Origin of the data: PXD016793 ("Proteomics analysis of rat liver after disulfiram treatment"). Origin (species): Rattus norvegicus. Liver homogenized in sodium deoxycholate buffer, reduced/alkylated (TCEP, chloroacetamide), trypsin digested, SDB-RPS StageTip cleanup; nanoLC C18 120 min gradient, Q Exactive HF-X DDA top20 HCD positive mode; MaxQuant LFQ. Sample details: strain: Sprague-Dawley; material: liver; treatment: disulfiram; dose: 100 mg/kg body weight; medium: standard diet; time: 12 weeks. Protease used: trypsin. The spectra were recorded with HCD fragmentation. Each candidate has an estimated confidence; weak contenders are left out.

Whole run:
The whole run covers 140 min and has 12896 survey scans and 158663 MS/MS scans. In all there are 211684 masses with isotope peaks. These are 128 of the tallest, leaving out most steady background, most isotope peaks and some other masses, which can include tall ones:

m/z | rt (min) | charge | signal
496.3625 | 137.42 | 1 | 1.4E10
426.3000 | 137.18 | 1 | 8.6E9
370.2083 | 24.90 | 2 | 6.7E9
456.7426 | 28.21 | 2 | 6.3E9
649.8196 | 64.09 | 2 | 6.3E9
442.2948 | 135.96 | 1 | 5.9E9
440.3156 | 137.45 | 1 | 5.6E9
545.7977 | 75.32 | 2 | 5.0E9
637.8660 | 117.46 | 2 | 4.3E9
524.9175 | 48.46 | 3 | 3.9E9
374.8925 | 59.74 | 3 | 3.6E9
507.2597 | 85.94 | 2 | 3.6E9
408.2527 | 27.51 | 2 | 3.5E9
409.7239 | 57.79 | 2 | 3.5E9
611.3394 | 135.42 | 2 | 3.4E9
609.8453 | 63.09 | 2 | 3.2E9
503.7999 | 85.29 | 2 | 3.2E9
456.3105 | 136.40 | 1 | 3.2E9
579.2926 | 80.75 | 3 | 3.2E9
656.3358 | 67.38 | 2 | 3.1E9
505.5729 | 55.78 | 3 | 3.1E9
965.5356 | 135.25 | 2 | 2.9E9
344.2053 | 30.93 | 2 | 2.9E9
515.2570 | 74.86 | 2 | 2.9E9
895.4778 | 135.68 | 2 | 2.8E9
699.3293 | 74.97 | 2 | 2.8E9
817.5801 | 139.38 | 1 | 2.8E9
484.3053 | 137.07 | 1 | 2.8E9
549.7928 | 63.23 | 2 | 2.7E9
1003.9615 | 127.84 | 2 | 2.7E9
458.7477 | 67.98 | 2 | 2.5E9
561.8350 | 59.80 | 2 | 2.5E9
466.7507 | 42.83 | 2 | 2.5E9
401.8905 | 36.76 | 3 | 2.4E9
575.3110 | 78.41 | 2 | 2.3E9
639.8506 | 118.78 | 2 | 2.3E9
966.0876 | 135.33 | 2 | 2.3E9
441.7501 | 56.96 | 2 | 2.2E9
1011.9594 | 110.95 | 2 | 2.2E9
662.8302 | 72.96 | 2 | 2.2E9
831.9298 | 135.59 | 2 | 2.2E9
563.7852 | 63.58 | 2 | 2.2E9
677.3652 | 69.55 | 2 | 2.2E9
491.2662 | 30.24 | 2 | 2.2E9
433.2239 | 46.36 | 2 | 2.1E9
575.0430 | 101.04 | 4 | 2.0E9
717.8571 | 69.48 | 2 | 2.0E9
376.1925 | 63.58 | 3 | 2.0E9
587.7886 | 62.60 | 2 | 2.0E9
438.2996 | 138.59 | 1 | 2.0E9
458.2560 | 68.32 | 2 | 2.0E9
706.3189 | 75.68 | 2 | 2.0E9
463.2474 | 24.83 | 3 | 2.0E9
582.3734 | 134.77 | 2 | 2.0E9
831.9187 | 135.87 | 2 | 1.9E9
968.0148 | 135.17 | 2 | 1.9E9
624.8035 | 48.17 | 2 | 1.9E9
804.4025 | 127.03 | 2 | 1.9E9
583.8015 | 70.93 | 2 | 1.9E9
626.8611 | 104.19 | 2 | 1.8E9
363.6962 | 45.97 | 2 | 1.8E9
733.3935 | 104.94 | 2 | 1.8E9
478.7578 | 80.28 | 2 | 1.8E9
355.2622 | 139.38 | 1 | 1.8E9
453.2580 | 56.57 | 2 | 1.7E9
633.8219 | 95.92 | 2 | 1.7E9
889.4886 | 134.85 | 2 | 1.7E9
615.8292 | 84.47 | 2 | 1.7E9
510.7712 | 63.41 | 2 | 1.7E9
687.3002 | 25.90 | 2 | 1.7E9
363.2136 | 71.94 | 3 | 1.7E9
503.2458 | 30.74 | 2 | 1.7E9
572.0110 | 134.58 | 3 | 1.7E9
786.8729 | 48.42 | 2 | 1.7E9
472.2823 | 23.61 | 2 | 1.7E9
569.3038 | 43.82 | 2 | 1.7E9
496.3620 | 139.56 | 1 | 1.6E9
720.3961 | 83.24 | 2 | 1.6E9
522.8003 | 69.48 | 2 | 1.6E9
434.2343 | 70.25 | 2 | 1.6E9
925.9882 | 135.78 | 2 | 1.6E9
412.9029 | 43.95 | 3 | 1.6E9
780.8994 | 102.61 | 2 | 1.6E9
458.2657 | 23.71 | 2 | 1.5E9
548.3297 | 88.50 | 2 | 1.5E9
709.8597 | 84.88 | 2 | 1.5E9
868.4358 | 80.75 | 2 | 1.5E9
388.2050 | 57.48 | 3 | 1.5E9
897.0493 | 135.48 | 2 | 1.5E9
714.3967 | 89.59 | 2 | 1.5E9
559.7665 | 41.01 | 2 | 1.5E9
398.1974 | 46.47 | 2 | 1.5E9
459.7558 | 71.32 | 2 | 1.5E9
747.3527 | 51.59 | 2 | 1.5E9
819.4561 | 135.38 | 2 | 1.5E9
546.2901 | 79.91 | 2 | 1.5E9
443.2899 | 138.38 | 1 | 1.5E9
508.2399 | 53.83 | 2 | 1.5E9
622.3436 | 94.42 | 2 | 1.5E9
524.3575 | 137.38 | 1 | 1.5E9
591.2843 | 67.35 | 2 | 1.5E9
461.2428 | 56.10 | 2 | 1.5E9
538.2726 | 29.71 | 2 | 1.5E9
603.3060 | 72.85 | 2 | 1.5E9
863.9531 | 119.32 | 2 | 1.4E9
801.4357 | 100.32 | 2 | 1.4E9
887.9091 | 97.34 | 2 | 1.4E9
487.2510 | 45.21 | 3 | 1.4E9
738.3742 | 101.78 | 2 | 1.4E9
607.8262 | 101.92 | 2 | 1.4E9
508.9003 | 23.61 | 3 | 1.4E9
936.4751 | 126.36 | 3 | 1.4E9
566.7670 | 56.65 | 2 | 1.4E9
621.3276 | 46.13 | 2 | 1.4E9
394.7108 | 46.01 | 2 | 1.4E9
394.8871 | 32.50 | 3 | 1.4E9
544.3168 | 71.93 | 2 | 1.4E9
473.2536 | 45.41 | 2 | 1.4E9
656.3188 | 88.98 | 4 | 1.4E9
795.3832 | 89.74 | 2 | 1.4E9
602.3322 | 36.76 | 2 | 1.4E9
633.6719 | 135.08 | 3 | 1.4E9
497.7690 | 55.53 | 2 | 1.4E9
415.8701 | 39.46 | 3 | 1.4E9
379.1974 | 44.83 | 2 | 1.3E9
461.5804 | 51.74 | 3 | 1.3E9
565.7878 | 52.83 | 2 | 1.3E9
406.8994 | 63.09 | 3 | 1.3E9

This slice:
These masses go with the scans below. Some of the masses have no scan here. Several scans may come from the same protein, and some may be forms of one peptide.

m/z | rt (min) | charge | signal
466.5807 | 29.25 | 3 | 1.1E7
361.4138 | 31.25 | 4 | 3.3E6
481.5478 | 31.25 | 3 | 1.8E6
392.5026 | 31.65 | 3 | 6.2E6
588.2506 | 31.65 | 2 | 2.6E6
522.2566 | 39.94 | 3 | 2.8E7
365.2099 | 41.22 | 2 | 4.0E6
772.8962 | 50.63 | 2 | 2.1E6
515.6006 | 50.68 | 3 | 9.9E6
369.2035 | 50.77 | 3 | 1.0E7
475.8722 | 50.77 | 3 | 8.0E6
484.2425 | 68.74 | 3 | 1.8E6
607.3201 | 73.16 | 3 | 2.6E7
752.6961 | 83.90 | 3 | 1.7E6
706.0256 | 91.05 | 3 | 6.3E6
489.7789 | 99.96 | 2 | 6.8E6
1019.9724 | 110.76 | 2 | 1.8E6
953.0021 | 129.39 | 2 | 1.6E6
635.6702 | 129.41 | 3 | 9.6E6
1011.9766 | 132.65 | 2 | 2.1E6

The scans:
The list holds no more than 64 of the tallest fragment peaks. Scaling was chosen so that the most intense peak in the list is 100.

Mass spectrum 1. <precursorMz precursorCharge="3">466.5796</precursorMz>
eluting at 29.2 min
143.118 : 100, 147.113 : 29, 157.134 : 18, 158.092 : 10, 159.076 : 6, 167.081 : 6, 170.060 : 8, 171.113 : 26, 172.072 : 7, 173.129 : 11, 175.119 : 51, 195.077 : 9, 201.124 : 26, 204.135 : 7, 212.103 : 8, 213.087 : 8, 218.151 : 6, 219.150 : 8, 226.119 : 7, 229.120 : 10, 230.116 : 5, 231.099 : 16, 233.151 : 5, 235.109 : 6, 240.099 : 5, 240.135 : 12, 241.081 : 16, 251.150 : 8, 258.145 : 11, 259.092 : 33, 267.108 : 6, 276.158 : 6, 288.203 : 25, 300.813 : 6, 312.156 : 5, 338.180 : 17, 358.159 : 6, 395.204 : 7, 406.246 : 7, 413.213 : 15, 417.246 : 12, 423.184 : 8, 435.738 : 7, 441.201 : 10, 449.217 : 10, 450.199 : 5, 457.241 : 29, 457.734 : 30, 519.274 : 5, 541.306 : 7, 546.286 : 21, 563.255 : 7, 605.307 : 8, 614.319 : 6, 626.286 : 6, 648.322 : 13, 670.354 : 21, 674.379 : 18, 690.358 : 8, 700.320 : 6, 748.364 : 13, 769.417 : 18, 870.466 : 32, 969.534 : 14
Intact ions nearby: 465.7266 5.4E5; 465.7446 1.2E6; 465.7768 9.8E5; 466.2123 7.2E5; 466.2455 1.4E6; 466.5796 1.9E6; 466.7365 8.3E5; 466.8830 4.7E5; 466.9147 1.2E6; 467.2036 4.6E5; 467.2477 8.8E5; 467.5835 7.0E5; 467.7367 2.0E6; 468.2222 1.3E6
Peak annotations:
| m/z | ion |
|---|---|
| 147.113 | y1 |
| 276.158 | y2 |
| 413.213 | y3 |
| 541.306 | y4 |
| 670.354 | y5 |
| 769.417 | y6 |
| 870.466 | y7 |
| 435.738 | y7^2 |
| 969.534 | y8 |
| 614.319 | y10^2 |
| 171.113 | b2 |
| 258.145 | y2-18 |
| 395.204 | y3-18 |
| 605.307 | y10-18^2 |
| 143.118 | a2 |
| 358.159 | internal VEE |
Rank 1: AVEEVTVEKHEK (99%)
Protein: Tight junction protein ZO-1 (Tjp1, A0A0G2K2P5)

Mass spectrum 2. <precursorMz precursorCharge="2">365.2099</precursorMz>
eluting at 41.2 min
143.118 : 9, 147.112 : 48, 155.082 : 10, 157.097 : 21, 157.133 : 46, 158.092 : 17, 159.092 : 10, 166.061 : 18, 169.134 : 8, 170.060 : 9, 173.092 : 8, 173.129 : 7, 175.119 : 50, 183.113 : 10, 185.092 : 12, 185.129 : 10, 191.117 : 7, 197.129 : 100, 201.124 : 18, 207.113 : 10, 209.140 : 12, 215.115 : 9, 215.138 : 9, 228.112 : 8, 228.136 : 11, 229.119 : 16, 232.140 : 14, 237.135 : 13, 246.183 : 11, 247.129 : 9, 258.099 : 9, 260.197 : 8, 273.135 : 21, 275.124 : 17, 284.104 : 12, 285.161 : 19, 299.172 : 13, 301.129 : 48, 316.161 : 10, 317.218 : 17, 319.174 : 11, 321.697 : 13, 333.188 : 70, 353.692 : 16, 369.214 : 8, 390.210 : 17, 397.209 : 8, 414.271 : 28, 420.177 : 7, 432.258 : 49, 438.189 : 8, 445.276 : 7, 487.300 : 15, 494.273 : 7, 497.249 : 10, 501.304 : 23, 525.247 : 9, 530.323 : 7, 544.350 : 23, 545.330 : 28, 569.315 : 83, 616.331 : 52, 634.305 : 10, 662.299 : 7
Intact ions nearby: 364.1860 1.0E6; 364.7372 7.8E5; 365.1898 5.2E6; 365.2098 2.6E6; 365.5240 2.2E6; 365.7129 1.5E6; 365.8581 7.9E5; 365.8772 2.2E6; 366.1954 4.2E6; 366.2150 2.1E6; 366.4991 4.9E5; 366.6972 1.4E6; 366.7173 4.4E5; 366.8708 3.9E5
Peak annotations:
| m/z | ion |
|---|---|
| 147.112 | y1 |
| 260.197 | y2 |
| 317.218 | y3 |
| 414.271 | y4 |
| 501.304 | y5 |
| 616.331 | y6 |
| 229.119 | b2 |
| 201.124 | a2 |
Rank 1: IDSPGLK (99%)
Protein: Tight junction protein ZO-1 (Tjp1, A0A0G2K2P5)

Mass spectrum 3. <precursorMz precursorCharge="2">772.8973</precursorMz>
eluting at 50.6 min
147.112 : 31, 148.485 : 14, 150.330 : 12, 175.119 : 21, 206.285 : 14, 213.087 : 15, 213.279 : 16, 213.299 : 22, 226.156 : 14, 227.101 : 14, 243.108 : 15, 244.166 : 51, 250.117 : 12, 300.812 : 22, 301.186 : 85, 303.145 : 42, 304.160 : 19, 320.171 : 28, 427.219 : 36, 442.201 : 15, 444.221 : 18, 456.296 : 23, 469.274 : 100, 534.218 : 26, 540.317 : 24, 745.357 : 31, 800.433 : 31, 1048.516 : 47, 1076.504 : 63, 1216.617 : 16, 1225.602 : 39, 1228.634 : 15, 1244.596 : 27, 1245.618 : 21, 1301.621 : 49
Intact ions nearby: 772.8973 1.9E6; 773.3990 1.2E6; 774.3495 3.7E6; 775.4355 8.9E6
Peak annotations:
| m/z | ion |
|---|---|
| 147.112 | y1 |
| 244.166 | y2 |
| 301.186 | y3 |
| 469.274 | y5 |
| 540.317 | y6 |
| 800.433 | y8 |
| 1225.602 | y12 |
| 320.171 | b2 |
| 745.357 | b6 |
| 1076.504 | b9 |
| 1244.596 | b11 |
| 1301.621 | b12 |
| 226.156 | y2-18 |
| 303.145 | b2-17 |
| 1048.516 | a9 |
| 227.101 | internal PE |
Rank 1: YRPEAQPYAPAGPK (99%)
Protein: Tight junction protein ZO-1 (Tjp1, A0A0G2K2P5)

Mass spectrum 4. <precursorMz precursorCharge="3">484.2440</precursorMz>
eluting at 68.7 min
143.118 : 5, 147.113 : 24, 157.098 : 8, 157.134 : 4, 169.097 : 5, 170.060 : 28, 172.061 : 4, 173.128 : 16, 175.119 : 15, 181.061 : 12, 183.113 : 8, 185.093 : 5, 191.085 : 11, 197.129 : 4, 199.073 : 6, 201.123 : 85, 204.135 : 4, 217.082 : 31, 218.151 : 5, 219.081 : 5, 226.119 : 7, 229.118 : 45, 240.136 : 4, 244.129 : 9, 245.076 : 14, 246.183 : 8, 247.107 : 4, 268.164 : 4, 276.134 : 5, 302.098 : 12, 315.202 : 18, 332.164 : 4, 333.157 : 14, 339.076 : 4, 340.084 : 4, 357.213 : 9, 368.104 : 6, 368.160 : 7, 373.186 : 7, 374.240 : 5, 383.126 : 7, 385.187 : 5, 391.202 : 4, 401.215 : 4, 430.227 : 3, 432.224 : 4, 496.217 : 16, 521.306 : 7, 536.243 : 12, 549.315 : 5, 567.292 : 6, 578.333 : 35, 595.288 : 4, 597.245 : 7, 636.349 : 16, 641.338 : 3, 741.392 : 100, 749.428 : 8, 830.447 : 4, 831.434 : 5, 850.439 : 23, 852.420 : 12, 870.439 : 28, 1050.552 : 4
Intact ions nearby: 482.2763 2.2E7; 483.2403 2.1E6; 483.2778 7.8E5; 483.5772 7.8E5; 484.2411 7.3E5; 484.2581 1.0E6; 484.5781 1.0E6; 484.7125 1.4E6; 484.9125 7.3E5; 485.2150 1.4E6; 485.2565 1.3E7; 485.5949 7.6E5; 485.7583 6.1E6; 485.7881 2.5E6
Peak annotations:
| m/z | ion |
|---|---|
| 147.113 | y1 |
| 218.151 | y2 |
| 315.202 | y3 |
| 430.227 | y4 |
| 850.439 | y8 |
| 1050.552 | y10 |
| 245.076 | b2 |
| 302.098 | b3 |
| 201.123 | y2-17 |
| 217.082 | a2 |
| 226.119 | internal GVS-18 |
| 244.129 | internal GVS |
| 357.213 | internal GVSL |
| 536.243 | internal PSHVD |
Rank 1: DEGVSLPSHVDPAK (99%)
Protein: Tight junction protein ZO-1 (Tjp1, A0A0G2K2P5)

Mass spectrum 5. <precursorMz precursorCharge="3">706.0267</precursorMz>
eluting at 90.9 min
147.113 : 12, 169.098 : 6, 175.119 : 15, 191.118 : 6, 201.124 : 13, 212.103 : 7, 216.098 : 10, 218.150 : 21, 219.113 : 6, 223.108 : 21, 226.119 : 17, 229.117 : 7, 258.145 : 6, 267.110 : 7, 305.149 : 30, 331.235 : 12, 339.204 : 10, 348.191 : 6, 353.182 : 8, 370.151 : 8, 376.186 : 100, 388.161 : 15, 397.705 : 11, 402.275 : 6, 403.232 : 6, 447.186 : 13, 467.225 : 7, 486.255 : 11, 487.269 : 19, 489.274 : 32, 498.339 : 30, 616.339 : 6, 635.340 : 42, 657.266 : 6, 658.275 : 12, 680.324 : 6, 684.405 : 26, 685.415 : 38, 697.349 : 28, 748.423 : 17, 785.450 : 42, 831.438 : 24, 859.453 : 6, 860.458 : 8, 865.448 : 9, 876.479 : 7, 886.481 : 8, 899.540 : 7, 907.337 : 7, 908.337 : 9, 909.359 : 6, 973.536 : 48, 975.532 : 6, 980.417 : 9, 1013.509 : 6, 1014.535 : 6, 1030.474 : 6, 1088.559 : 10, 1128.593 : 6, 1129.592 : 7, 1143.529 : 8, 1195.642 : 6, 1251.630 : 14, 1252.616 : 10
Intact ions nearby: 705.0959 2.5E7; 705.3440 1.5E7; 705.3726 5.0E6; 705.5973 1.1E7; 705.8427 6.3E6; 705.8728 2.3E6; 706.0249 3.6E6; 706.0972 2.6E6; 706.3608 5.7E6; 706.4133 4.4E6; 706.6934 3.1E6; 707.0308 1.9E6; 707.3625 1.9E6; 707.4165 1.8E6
Peak annotations:
| m/z | ion |
|---|---|
| 147.113 | y1 |
| 635.340 | y5 |
| 748.423 | y6 |
| 876.479 | y7 |
| 973.536 | y8 |
| 487.269 | y8^2 |
| 1088.559 | y9 |
| 1251.630 | y10 |
| 229.117 | b2 |
| 486.255 | b4 |
| 697.349 | b6 |
| 397.705 | b7^2 |
| 865.448 | b8 |
| 1143.529 | b10 |
| 258.145 | y2-18 |
| 859.453 | y7-17 |
| 339.204 | b3-18 |
| 680.324 | b6-17 |
| 201.124 | a2 |
| 447.186 | internal PAYD |
Rank 1: LDKEPNPAYDPQLPYVEK (99%)
Protein: Tight junction protein ZO-1 (Tjp1, A0A0G2K2P5)
Likely interfering peptide: SYHEEFNPPKEAMKDDITGEPLIR, 4+, precursor 704.85. Ions: y1 175.119, b3 388.161, y4 498.339, y6 684.405, y7 785.450, y10 1128.593

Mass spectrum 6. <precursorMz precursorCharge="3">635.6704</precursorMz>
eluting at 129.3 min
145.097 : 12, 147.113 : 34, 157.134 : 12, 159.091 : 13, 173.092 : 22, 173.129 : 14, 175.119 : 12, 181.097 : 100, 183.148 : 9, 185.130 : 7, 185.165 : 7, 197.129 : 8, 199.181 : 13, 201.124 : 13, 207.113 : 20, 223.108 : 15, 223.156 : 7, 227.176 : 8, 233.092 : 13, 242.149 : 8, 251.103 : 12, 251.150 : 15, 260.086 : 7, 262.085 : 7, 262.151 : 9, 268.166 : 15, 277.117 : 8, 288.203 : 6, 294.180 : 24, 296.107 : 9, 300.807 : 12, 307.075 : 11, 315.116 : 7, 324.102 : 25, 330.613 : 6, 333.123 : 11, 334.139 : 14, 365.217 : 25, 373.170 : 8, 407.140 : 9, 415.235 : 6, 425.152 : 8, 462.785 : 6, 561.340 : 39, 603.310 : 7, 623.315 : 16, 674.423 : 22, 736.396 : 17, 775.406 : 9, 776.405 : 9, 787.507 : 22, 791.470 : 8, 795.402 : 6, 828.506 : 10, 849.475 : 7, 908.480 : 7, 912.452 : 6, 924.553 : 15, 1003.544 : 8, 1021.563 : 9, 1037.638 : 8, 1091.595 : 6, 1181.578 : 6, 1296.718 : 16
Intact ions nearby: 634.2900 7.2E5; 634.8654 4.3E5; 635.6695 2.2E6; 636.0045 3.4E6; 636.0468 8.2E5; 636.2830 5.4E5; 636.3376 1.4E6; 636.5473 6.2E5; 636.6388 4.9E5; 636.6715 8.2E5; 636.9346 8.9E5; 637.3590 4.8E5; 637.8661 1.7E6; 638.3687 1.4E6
Peak annotations:
| m/z | ion |
|---|---|
| 147.113 | y1 |
| 294.180 | y2 |
| 365.217 | y3 |
| 561.340 | y5 |
| 674.423 | y6 |
| 787.507 | y7 |
| 924.553 | y8 |
| 462.785 | y8^2 |
| 1037.638 | y9 |
| 1296.718 | y12 |
| 324.102 | b2 |
| 425.152 | b3 |
| 407.140 | b3-18 |
| 296.107 | a2 |
| 260.086 | internal SGD |
| 268.166 | internal PVA |
| 333.123 | internal C(cam)TA |
| 373.170 | internal ISGD |
| 415.235 | internal PVAF |
Rank 1: YC(cam)TAISGDLHILPVAFK (99%)
Protein: Receptor protein-tyrosine kinase (Egfr, A0ABK0LZB0)

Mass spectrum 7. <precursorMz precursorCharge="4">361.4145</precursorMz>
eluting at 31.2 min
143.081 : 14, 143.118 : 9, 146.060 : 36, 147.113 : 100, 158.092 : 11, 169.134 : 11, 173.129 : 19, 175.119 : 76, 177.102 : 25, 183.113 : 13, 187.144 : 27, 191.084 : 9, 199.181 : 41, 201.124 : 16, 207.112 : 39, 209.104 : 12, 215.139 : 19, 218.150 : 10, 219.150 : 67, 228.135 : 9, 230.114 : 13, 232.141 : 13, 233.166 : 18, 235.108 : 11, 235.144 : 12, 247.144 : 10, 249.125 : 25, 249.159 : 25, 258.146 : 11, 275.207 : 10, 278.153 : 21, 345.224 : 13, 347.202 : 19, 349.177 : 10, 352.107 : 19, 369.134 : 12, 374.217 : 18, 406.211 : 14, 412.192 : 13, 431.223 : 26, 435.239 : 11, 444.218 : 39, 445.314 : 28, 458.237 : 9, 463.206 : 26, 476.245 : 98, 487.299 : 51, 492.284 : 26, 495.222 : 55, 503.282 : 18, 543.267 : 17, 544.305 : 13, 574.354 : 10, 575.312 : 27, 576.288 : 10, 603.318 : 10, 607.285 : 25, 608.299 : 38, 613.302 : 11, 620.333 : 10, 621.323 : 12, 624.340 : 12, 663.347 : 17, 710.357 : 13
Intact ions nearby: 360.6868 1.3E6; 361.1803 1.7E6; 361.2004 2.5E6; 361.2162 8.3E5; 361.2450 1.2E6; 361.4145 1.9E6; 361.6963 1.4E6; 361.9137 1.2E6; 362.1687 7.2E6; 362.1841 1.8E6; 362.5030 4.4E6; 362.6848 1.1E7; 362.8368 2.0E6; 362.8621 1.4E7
Peak annotations:
| m/z | ion |
|---|---|
| 147.113 | y1 |
| 406.211 | y3 |
| 543.267 | y4 |
| 349.177 | y6^2 |
| 369.134 | b3 |
Rank 1: C(cam)AHYVDGPHC(cam)VK (90%)
Protein: Receptor protein-tyrosine kinase (Egfr, A0ABK0LZB0)

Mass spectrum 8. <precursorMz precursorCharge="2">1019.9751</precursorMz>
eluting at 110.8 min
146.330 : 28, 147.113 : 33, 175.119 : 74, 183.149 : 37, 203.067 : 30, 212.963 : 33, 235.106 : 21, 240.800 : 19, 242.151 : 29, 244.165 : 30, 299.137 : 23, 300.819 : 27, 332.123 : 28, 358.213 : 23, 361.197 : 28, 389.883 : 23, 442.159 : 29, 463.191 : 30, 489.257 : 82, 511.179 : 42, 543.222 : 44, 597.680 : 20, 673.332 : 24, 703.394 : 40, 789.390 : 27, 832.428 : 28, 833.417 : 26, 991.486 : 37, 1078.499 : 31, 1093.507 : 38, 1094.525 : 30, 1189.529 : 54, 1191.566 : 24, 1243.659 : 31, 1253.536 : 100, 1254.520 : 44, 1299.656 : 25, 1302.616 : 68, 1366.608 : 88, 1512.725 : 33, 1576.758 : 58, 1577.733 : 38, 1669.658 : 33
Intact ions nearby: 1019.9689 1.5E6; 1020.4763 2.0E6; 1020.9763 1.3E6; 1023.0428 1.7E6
Peak annotations:
| m/z | ion |
|---|---|
| 175.119 | y1 |
| 361.197 | y2 |
| 489.257 | y3 |
| 703.394 | y5 |
| 832.428 | y6 |
| 1093.507 | y8 |
| 1253.536 | y9 |
| 1366.608 | y10 |
| 1576.758 | y12 |
| 235.106 | b2 |
| 463.191 | b4 |
| 673.332 | b6 |
| 1302.616 | y10-64 |
| 332.123 | b3-17 |
| 543.222 | b5-17 |
| 1189.529 | b10-18 |
| 242.151 | internal IQ |
Rank 1: FSNNPILC(cam)NM(ox)ETIQWR (99%)
Protein: Receptor protein-tyrosine kinase (Egfr, A0ABK0LZB0)

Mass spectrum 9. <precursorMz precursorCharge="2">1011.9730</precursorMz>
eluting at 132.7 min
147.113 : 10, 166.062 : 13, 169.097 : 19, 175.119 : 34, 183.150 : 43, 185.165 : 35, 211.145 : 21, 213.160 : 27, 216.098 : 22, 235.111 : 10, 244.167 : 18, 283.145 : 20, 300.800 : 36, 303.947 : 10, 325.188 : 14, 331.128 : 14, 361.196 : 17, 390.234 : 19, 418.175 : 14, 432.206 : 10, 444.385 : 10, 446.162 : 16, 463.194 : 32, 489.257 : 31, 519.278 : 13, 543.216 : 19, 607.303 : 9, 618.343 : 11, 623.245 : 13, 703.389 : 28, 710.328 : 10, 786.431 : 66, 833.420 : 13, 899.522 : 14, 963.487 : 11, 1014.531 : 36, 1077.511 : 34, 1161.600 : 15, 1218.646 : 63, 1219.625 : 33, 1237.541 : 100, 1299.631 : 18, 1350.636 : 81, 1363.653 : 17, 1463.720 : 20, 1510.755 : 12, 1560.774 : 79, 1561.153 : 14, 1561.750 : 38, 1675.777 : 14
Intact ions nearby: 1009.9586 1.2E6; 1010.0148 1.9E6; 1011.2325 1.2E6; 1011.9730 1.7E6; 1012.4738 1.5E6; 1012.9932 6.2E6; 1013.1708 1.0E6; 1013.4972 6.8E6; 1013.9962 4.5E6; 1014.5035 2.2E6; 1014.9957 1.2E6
Compared with scan 8, the neutral mass is about 16.00 Da lighter. Recurring here: scan 8's b2, b4, y1, y2, y3 and y5. Shifted by that mass: scan 8's y8 to 1077.511, y9 to 1237.541, y12 to 1560.774.
Peak annotations:
| m/z | ion |
|---|---|
| 175.119 | y1 |
| 361.196 | y2 |
| 489.257 | y3 |
| 703.389 | y5 |
| 963.487 | y7 |
| 1077.511 | y8 |
| 1237.541 | y9 |
| 1350.636 | y10 |
| 1463.720 | y11 |
| 1560.774 | y12 |
| 235.111 | b2 |
| 463.194 | b4 |
| 446.162 | b4-17 |
| 543.216 | b5-17 |
| 183.150 | internal PI-28 |
| 211.145 | internal PI |
| 325.188 | internal NPI |
Rank 1: FSNNPILC(cam)NMETIQWR (90%)
Protein: Receptor protein-tyrosine kinase (Egfr, A0ABK0LZB0)

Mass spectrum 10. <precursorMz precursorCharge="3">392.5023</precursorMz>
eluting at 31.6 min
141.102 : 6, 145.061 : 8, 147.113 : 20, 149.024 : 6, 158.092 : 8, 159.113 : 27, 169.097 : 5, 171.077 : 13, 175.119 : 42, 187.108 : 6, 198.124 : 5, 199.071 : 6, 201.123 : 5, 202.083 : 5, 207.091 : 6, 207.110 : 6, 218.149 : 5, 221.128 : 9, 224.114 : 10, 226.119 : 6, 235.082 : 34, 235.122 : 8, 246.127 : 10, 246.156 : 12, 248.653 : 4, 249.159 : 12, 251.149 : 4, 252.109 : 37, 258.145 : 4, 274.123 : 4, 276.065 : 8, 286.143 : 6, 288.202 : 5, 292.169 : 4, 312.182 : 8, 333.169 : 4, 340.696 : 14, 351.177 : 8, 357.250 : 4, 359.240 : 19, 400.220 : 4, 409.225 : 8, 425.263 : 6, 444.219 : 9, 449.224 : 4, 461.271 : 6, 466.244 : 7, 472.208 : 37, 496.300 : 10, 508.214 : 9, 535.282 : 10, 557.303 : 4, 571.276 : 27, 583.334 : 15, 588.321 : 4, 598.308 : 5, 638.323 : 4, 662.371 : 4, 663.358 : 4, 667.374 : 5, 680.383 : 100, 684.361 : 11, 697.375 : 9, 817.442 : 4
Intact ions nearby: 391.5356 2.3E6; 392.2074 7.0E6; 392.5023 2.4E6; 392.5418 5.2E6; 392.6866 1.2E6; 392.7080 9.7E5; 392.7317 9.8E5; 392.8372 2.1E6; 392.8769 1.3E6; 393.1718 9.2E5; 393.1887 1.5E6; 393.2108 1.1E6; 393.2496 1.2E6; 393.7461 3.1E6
Peak annotations:
| m/z | ion |
|---|---|
| 175.119 | y1 |
| 312.182 | y2 |
| 472.208 | y3 |
| 571.276 | y4 |
| 286.143 | y4^2 |
| 684.361 | y5 |
| 158.092 | y1-17 |
| 199.071 | b2-18 |
Rank 1: ESDC(cam)LVC(cam)HR (99%)
Protein: Receptor protein-tyrosine kinase (Egfr, A0ABK0LZB0)

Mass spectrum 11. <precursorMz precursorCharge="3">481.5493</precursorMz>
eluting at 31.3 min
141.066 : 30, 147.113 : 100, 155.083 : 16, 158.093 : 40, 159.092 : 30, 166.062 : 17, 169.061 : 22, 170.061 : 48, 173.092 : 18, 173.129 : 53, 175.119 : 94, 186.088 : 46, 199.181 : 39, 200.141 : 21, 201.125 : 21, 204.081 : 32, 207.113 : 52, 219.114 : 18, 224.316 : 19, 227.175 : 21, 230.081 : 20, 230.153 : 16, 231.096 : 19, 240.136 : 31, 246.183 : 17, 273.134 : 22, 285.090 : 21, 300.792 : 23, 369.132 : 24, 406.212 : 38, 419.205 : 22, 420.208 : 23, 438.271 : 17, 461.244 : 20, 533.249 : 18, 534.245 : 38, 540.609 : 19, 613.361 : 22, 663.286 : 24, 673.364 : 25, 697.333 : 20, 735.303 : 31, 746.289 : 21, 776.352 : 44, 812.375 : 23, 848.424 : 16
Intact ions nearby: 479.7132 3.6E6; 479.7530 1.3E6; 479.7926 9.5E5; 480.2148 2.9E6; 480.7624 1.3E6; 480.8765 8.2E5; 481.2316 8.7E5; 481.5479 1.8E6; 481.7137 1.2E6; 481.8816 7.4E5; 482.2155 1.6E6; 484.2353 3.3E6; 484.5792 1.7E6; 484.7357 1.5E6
The same neutral mass as scan 7, in a different charge state and at about the same time. Recurring here: that scan's b3, y1 and y3.
Peak annotations:
| m/z | ion |
|---|---|
| 147.113 | y1 |
| 246.183 | y2 |
| 406.212 | y3 |
| 697.333 | y6 |
| 812.375 | y7 |
| 369.132 | b3 |
| 746.289 | b6 |
| 204.081 | a2 |
Rank 1: C(cam)AHYVDGPHC(cam)VK (95%)
Protein: Receptor protein-tyrosine kinase (Egfr, A0ABK0LZB0)

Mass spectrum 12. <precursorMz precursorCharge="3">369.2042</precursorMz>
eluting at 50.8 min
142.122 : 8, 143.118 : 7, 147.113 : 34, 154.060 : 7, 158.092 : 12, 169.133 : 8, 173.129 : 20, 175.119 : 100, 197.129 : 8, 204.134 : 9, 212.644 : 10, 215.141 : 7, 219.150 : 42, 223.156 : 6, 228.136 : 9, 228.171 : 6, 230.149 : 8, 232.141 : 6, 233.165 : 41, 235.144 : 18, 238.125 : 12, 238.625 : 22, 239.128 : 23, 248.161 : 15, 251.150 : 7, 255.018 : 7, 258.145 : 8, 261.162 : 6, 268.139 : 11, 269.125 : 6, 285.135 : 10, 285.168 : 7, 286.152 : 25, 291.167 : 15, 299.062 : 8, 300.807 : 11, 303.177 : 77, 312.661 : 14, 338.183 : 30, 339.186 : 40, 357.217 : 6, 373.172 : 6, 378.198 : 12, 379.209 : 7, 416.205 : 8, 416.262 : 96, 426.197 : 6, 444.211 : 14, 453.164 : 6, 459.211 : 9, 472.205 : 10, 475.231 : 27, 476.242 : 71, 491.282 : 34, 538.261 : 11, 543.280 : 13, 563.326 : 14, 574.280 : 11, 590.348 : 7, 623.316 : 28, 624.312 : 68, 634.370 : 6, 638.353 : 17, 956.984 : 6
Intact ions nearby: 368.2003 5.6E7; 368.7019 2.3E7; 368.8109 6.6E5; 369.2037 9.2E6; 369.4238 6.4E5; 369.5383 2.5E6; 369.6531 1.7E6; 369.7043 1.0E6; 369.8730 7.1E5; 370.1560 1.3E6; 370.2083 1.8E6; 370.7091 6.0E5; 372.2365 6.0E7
Peak annotations:
| m/z | ion |
|---|---|
| 175.119 | y1 |
| 303.177 | y2 |
| 416.262 | y3 |
| 563.326 | y4 |
| 634.370 | y5 |
| 228.171 | b2 |
| 357.217 | b3 |
| 543.280 | b5 |
| 158.092 | y1-17 |
| 285.168 | y2-18 |
| 286.152 | y2-17 |
| 373.172 | internal KED |
| 444.211 | internal KEDA |
Rank 1: VKEDAFLQR (99%)
Protein: Receptor protein-tyrosine kinase (Egfr, A0ABK0LZB0)
Likely interfering peptide: FVLSSGK, 2+, precursor 369.21. Ions: y1 147.113, y2 204.134, y3 291.167, y4 378.198, y5 491.282, y6 590.348

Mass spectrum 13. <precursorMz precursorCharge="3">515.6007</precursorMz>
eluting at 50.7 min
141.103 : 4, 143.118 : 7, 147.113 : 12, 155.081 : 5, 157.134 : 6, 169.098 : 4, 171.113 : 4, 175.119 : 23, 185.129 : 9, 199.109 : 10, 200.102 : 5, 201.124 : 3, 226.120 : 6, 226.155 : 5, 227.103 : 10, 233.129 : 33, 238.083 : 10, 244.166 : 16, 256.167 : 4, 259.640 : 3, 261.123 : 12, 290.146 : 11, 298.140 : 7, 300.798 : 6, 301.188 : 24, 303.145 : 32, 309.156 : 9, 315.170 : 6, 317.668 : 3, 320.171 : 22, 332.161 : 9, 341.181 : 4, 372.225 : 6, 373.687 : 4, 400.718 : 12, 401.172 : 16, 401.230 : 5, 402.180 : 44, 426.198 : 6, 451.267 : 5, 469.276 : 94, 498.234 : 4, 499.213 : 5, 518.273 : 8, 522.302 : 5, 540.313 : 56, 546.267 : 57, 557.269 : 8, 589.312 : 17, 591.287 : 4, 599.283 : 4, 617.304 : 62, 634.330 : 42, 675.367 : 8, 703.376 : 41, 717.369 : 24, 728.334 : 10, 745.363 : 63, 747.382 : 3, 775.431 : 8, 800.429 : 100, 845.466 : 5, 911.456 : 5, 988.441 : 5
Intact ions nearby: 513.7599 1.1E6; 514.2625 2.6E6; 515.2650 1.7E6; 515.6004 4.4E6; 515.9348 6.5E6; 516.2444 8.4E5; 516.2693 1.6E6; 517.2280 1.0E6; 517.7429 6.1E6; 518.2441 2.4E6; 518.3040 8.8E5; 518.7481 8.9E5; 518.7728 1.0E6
The same neutral mass as scan 3, in a different charge state and at about the same time. Recurring here: scan 3's b2, b6, y1, y2, y3, y5, y6 and y8.
Peak annotations:
| m/z | ion |
|---|---|
| 147.113 | y1 |
| 244.166 | y2 |
| 301.188 | y3 |
| 372.225 | y4 |
| 469.276 | y5 |
| 540.313 | y6 |
| 703.376 | y7 |
| 800.429 | y8 |
| 400.718 | y8^2 |
| 320.171 | b2 |
| 546.267 | b4 |
| 617.304 | b5 |
| 309.156 | b5^2 |
| 745.363 | b6 |
| 226.155 | y2-18 |
| 911.456 | y9-17 |
| 303.145 | b2-17 |
| 728.334 | b6-17 |
| 518.273 | a4 |
| 589.312 | a5 |
| 717.369 | a6 |
| 141.103 | internal AP-28 |
| 155.081 | internal GP |
| 169.098 | internal AP |
| 199.109 | internal PE-28 |
| 200.102 | internal AQ |
| 226.120 | internal QP |
| 227.103 | internal PE |
| 233.129 | internal PY-28 |
| 261.123 | internal PY |
| 298.140 | internal PEA |
| 332.161 | internal PYA |
| 426.198 | internal PEAQ |
| 557.269 | internal PYAPAG |
Rank 1: YRPEAQPYAPAGPK (99%)
Protein: Tight junction protein ZO-1 (Tjp1, A0A0G2K2P5)

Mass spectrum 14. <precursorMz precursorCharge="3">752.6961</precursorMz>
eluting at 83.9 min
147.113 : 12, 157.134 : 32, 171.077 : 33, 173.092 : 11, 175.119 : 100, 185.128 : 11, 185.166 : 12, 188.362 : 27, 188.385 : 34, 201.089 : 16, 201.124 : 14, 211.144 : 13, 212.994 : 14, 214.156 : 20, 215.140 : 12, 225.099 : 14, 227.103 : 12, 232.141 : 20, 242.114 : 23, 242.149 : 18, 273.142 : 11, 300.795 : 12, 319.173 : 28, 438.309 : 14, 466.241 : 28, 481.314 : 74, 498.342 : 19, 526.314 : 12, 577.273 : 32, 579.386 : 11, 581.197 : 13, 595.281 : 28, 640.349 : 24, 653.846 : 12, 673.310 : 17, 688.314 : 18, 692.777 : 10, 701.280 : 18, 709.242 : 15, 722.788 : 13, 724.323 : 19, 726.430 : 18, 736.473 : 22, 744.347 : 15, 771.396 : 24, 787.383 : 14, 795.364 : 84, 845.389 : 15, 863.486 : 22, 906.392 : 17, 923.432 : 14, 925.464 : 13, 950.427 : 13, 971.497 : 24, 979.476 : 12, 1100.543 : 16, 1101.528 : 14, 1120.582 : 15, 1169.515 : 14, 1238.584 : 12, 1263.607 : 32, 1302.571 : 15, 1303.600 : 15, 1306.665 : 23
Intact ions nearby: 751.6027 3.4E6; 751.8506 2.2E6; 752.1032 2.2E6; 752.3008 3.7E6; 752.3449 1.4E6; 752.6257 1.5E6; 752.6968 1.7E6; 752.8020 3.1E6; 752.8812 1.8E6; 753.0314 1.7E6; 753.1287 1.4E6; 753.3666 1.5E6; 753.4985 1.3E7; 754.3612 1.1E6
Peak annotations:
| m/z | ion |
|---|---|
| 175.119 | y1 |
| 526.314 | y4 |
| 726.430 | y6 |
| 863.486 | y7 |
| 1120.582 | y9 |
| 1306.665 | y10 |
| 653.846 | y10^2 |
| 925.464 | y15^2 |
| 950.427 | b9 |
| 171.077 | b2-18 |
| 242.114 | b3-18 |
| 466.241 | internal QHTV |
Rank 1: STAM(ox)EETAIWEQHTVTLHR (90%)
Protein: Tight junction protein ZO-1 (Tjp1, A0A0G2K2P5)

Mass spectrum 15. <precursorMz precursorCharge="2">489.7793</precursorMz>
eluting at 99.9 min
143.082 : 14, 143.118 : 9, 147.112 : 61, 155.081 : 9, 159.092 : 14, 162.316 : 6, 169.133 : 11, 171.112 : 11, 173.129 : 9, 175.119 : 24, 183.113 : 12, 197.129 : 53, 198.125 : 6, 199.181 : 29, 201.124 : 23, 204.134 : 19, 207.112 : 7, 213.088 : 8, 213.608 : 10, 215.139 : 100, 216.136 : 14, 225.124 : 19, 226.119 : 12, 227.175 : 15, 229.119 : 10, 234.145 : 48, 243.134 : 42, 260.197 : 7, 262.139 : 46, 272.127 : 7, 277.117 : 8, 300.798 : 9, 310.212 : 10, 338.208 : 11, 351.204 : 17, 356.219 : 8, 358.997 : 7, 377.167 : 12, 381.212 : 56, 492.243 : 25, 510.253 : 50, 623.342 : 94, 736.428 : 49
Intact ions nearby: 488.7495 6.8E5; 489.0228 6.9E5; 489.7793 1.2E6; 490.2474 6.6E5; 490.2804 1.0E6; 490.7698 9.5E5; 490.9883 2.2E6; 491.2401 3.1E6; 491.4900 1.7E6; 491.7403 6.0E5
Peak annotations:
| m/z | ion |
|---|---|
| 147.112 | y1 |
| 234.145 | y2 |
| 381.212 | y3 |
| 510.253 | y4 |
| 623.342 | y5 |
| 736.428 | y6 |
| 243.134 | b2 |
| 356.219 | b3 |
| 216.136 | y2-18 |
| 492.243 | y4-18 |
| 225.124 | b2-18 |
| 338.208 | b3-18 |
| 215.139 | a2 |
| 199.181 | internal LI-28 |
| 227.175 | internal LI |
| 277.117 | internal EF |
Rank 1: ELILEFSK (99%)
Protein: Receptor protein-tyrosine kinase (Egfr, A0ABK0LZB0)

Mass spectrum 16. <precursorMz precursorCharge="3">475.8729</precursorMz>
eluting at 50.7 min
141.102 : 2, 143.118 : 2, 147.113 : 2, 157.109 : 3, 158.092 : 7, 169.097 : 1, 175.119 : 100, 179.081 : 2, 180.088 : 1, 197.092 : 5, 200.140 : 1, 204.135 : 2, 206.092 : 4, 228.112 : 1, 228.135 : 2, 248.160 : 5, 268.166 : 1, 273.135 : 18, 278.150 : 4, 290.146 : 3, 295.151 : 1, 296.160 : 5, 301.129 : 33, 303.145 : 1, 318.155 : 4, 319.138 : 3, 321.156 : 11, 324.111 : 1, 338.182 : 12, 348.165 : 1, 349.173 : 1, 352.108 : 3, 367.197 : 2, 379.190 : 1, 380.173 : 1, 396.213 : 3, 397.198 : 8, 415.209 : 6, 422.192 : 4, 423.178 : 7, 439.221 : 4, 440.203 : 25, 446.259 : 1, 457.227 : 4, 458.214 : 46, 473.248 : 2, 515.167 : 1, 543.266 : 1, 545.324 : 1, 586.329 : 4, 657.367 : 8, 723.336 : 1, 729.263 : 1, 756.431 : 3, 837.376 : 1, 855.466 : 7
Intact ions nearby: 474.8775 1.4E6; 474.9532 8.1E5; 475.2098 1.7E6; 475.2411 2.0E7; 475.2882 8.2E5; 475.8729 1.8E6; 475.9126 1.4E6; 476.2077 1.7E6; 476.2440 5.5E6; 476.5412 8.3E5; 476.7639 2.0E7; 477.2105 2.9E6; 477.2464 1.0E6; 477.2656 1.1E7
Peak annotations:
| m/z | ion |
|---|---|
| 147.113 | y1 |
| 543.266 | y4 |
| 349.173 | y6^2 |
| 352.108 | b3 |
| 515.167 | b4 |
| 729.263 | b6 |
| 324.111 | a3 |
Rank 1: C(pyrocam)AHYVDGPHC(cam)VK (30%)
Protein: Receptor protein-tyrosine kinase (Egfr, A0ABK0LZB0), if the peptide is right

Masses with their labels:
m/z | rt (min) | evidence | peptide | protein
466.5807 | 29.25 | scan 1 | AVEEVTVEKHEK | Tjp1
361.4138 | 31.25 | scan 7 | C(cam)AHYVDGPHC(cam)VK | Egfr
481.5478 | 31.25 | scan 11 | C(cam)AHYVDGPHC(cam)VK | Egfr
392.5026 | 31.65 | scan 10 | ESDC(cam)LVC(cam)HR | Egfr
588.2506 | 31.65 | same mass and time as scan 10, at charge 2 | ESDC(cam)LVC(cam)HR | Egfr
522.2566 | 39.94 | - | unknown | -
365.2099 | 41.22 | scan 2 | IDSPGLK | Tjp1
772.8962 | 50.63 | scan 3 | YRPEAQPYAPAGPK | Tjp1
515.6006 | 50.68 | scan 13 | YRPEAQPYAPAGPK | Tjp1
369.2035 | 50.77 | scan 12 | VKEDAFLQR | Egfr
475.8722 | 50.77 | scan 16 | C(pyrocam)AHYVDGPHC(cam)VK (only a guess) | Egfr, if the peptide is right
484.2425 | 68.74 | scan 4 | DEGVSLPSHVDPAK | Tjp1
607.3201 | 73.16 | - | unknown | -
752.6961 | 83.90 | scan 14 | STAM(ox)EETAIWEQHTVTLHR | Tjp1
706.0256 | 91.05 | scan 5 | LDKEPNPAYDPQLPYVEK | Tjp1
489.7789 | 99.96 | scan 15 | ELILEFSK | Egfr
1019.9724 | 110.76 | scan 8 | FSNNPILC(cam)NM(ox)ETIQWR | Egfr
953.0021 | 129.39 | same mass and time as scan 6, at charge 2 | YC(cam)TAISGDLHILPVAFK | Egfr
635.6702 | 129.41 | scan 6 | YC(cam)TAISGDLHILPVAFK | Egfr
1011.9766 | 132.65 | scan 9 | FSNNPILC(cam)NMETIQWR | Egfr

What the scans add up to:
- Scans 1, 2, 3, 4, 5, 13 and 14: 6 peptides of Tight junction protein ZO-1 (Tjp1, A0A0G2K2P5). These scans cover residues 10-28, 366-377, 910-916, 988-1001, 1031-1048 and 1170-1183 of its 1765 residues.
- Scans 6, 7, 8, 9, 10, 11, 12 and 15: 6 peptides of Receptor protein-tyrosine kinase (Egfr, A0ABK0LZB0). These scans cover residues 155-170, 250-258, 366-382, 587-598, 969-976 and 1064-1072 of its 1214 residues. Scan 16 may belong here too.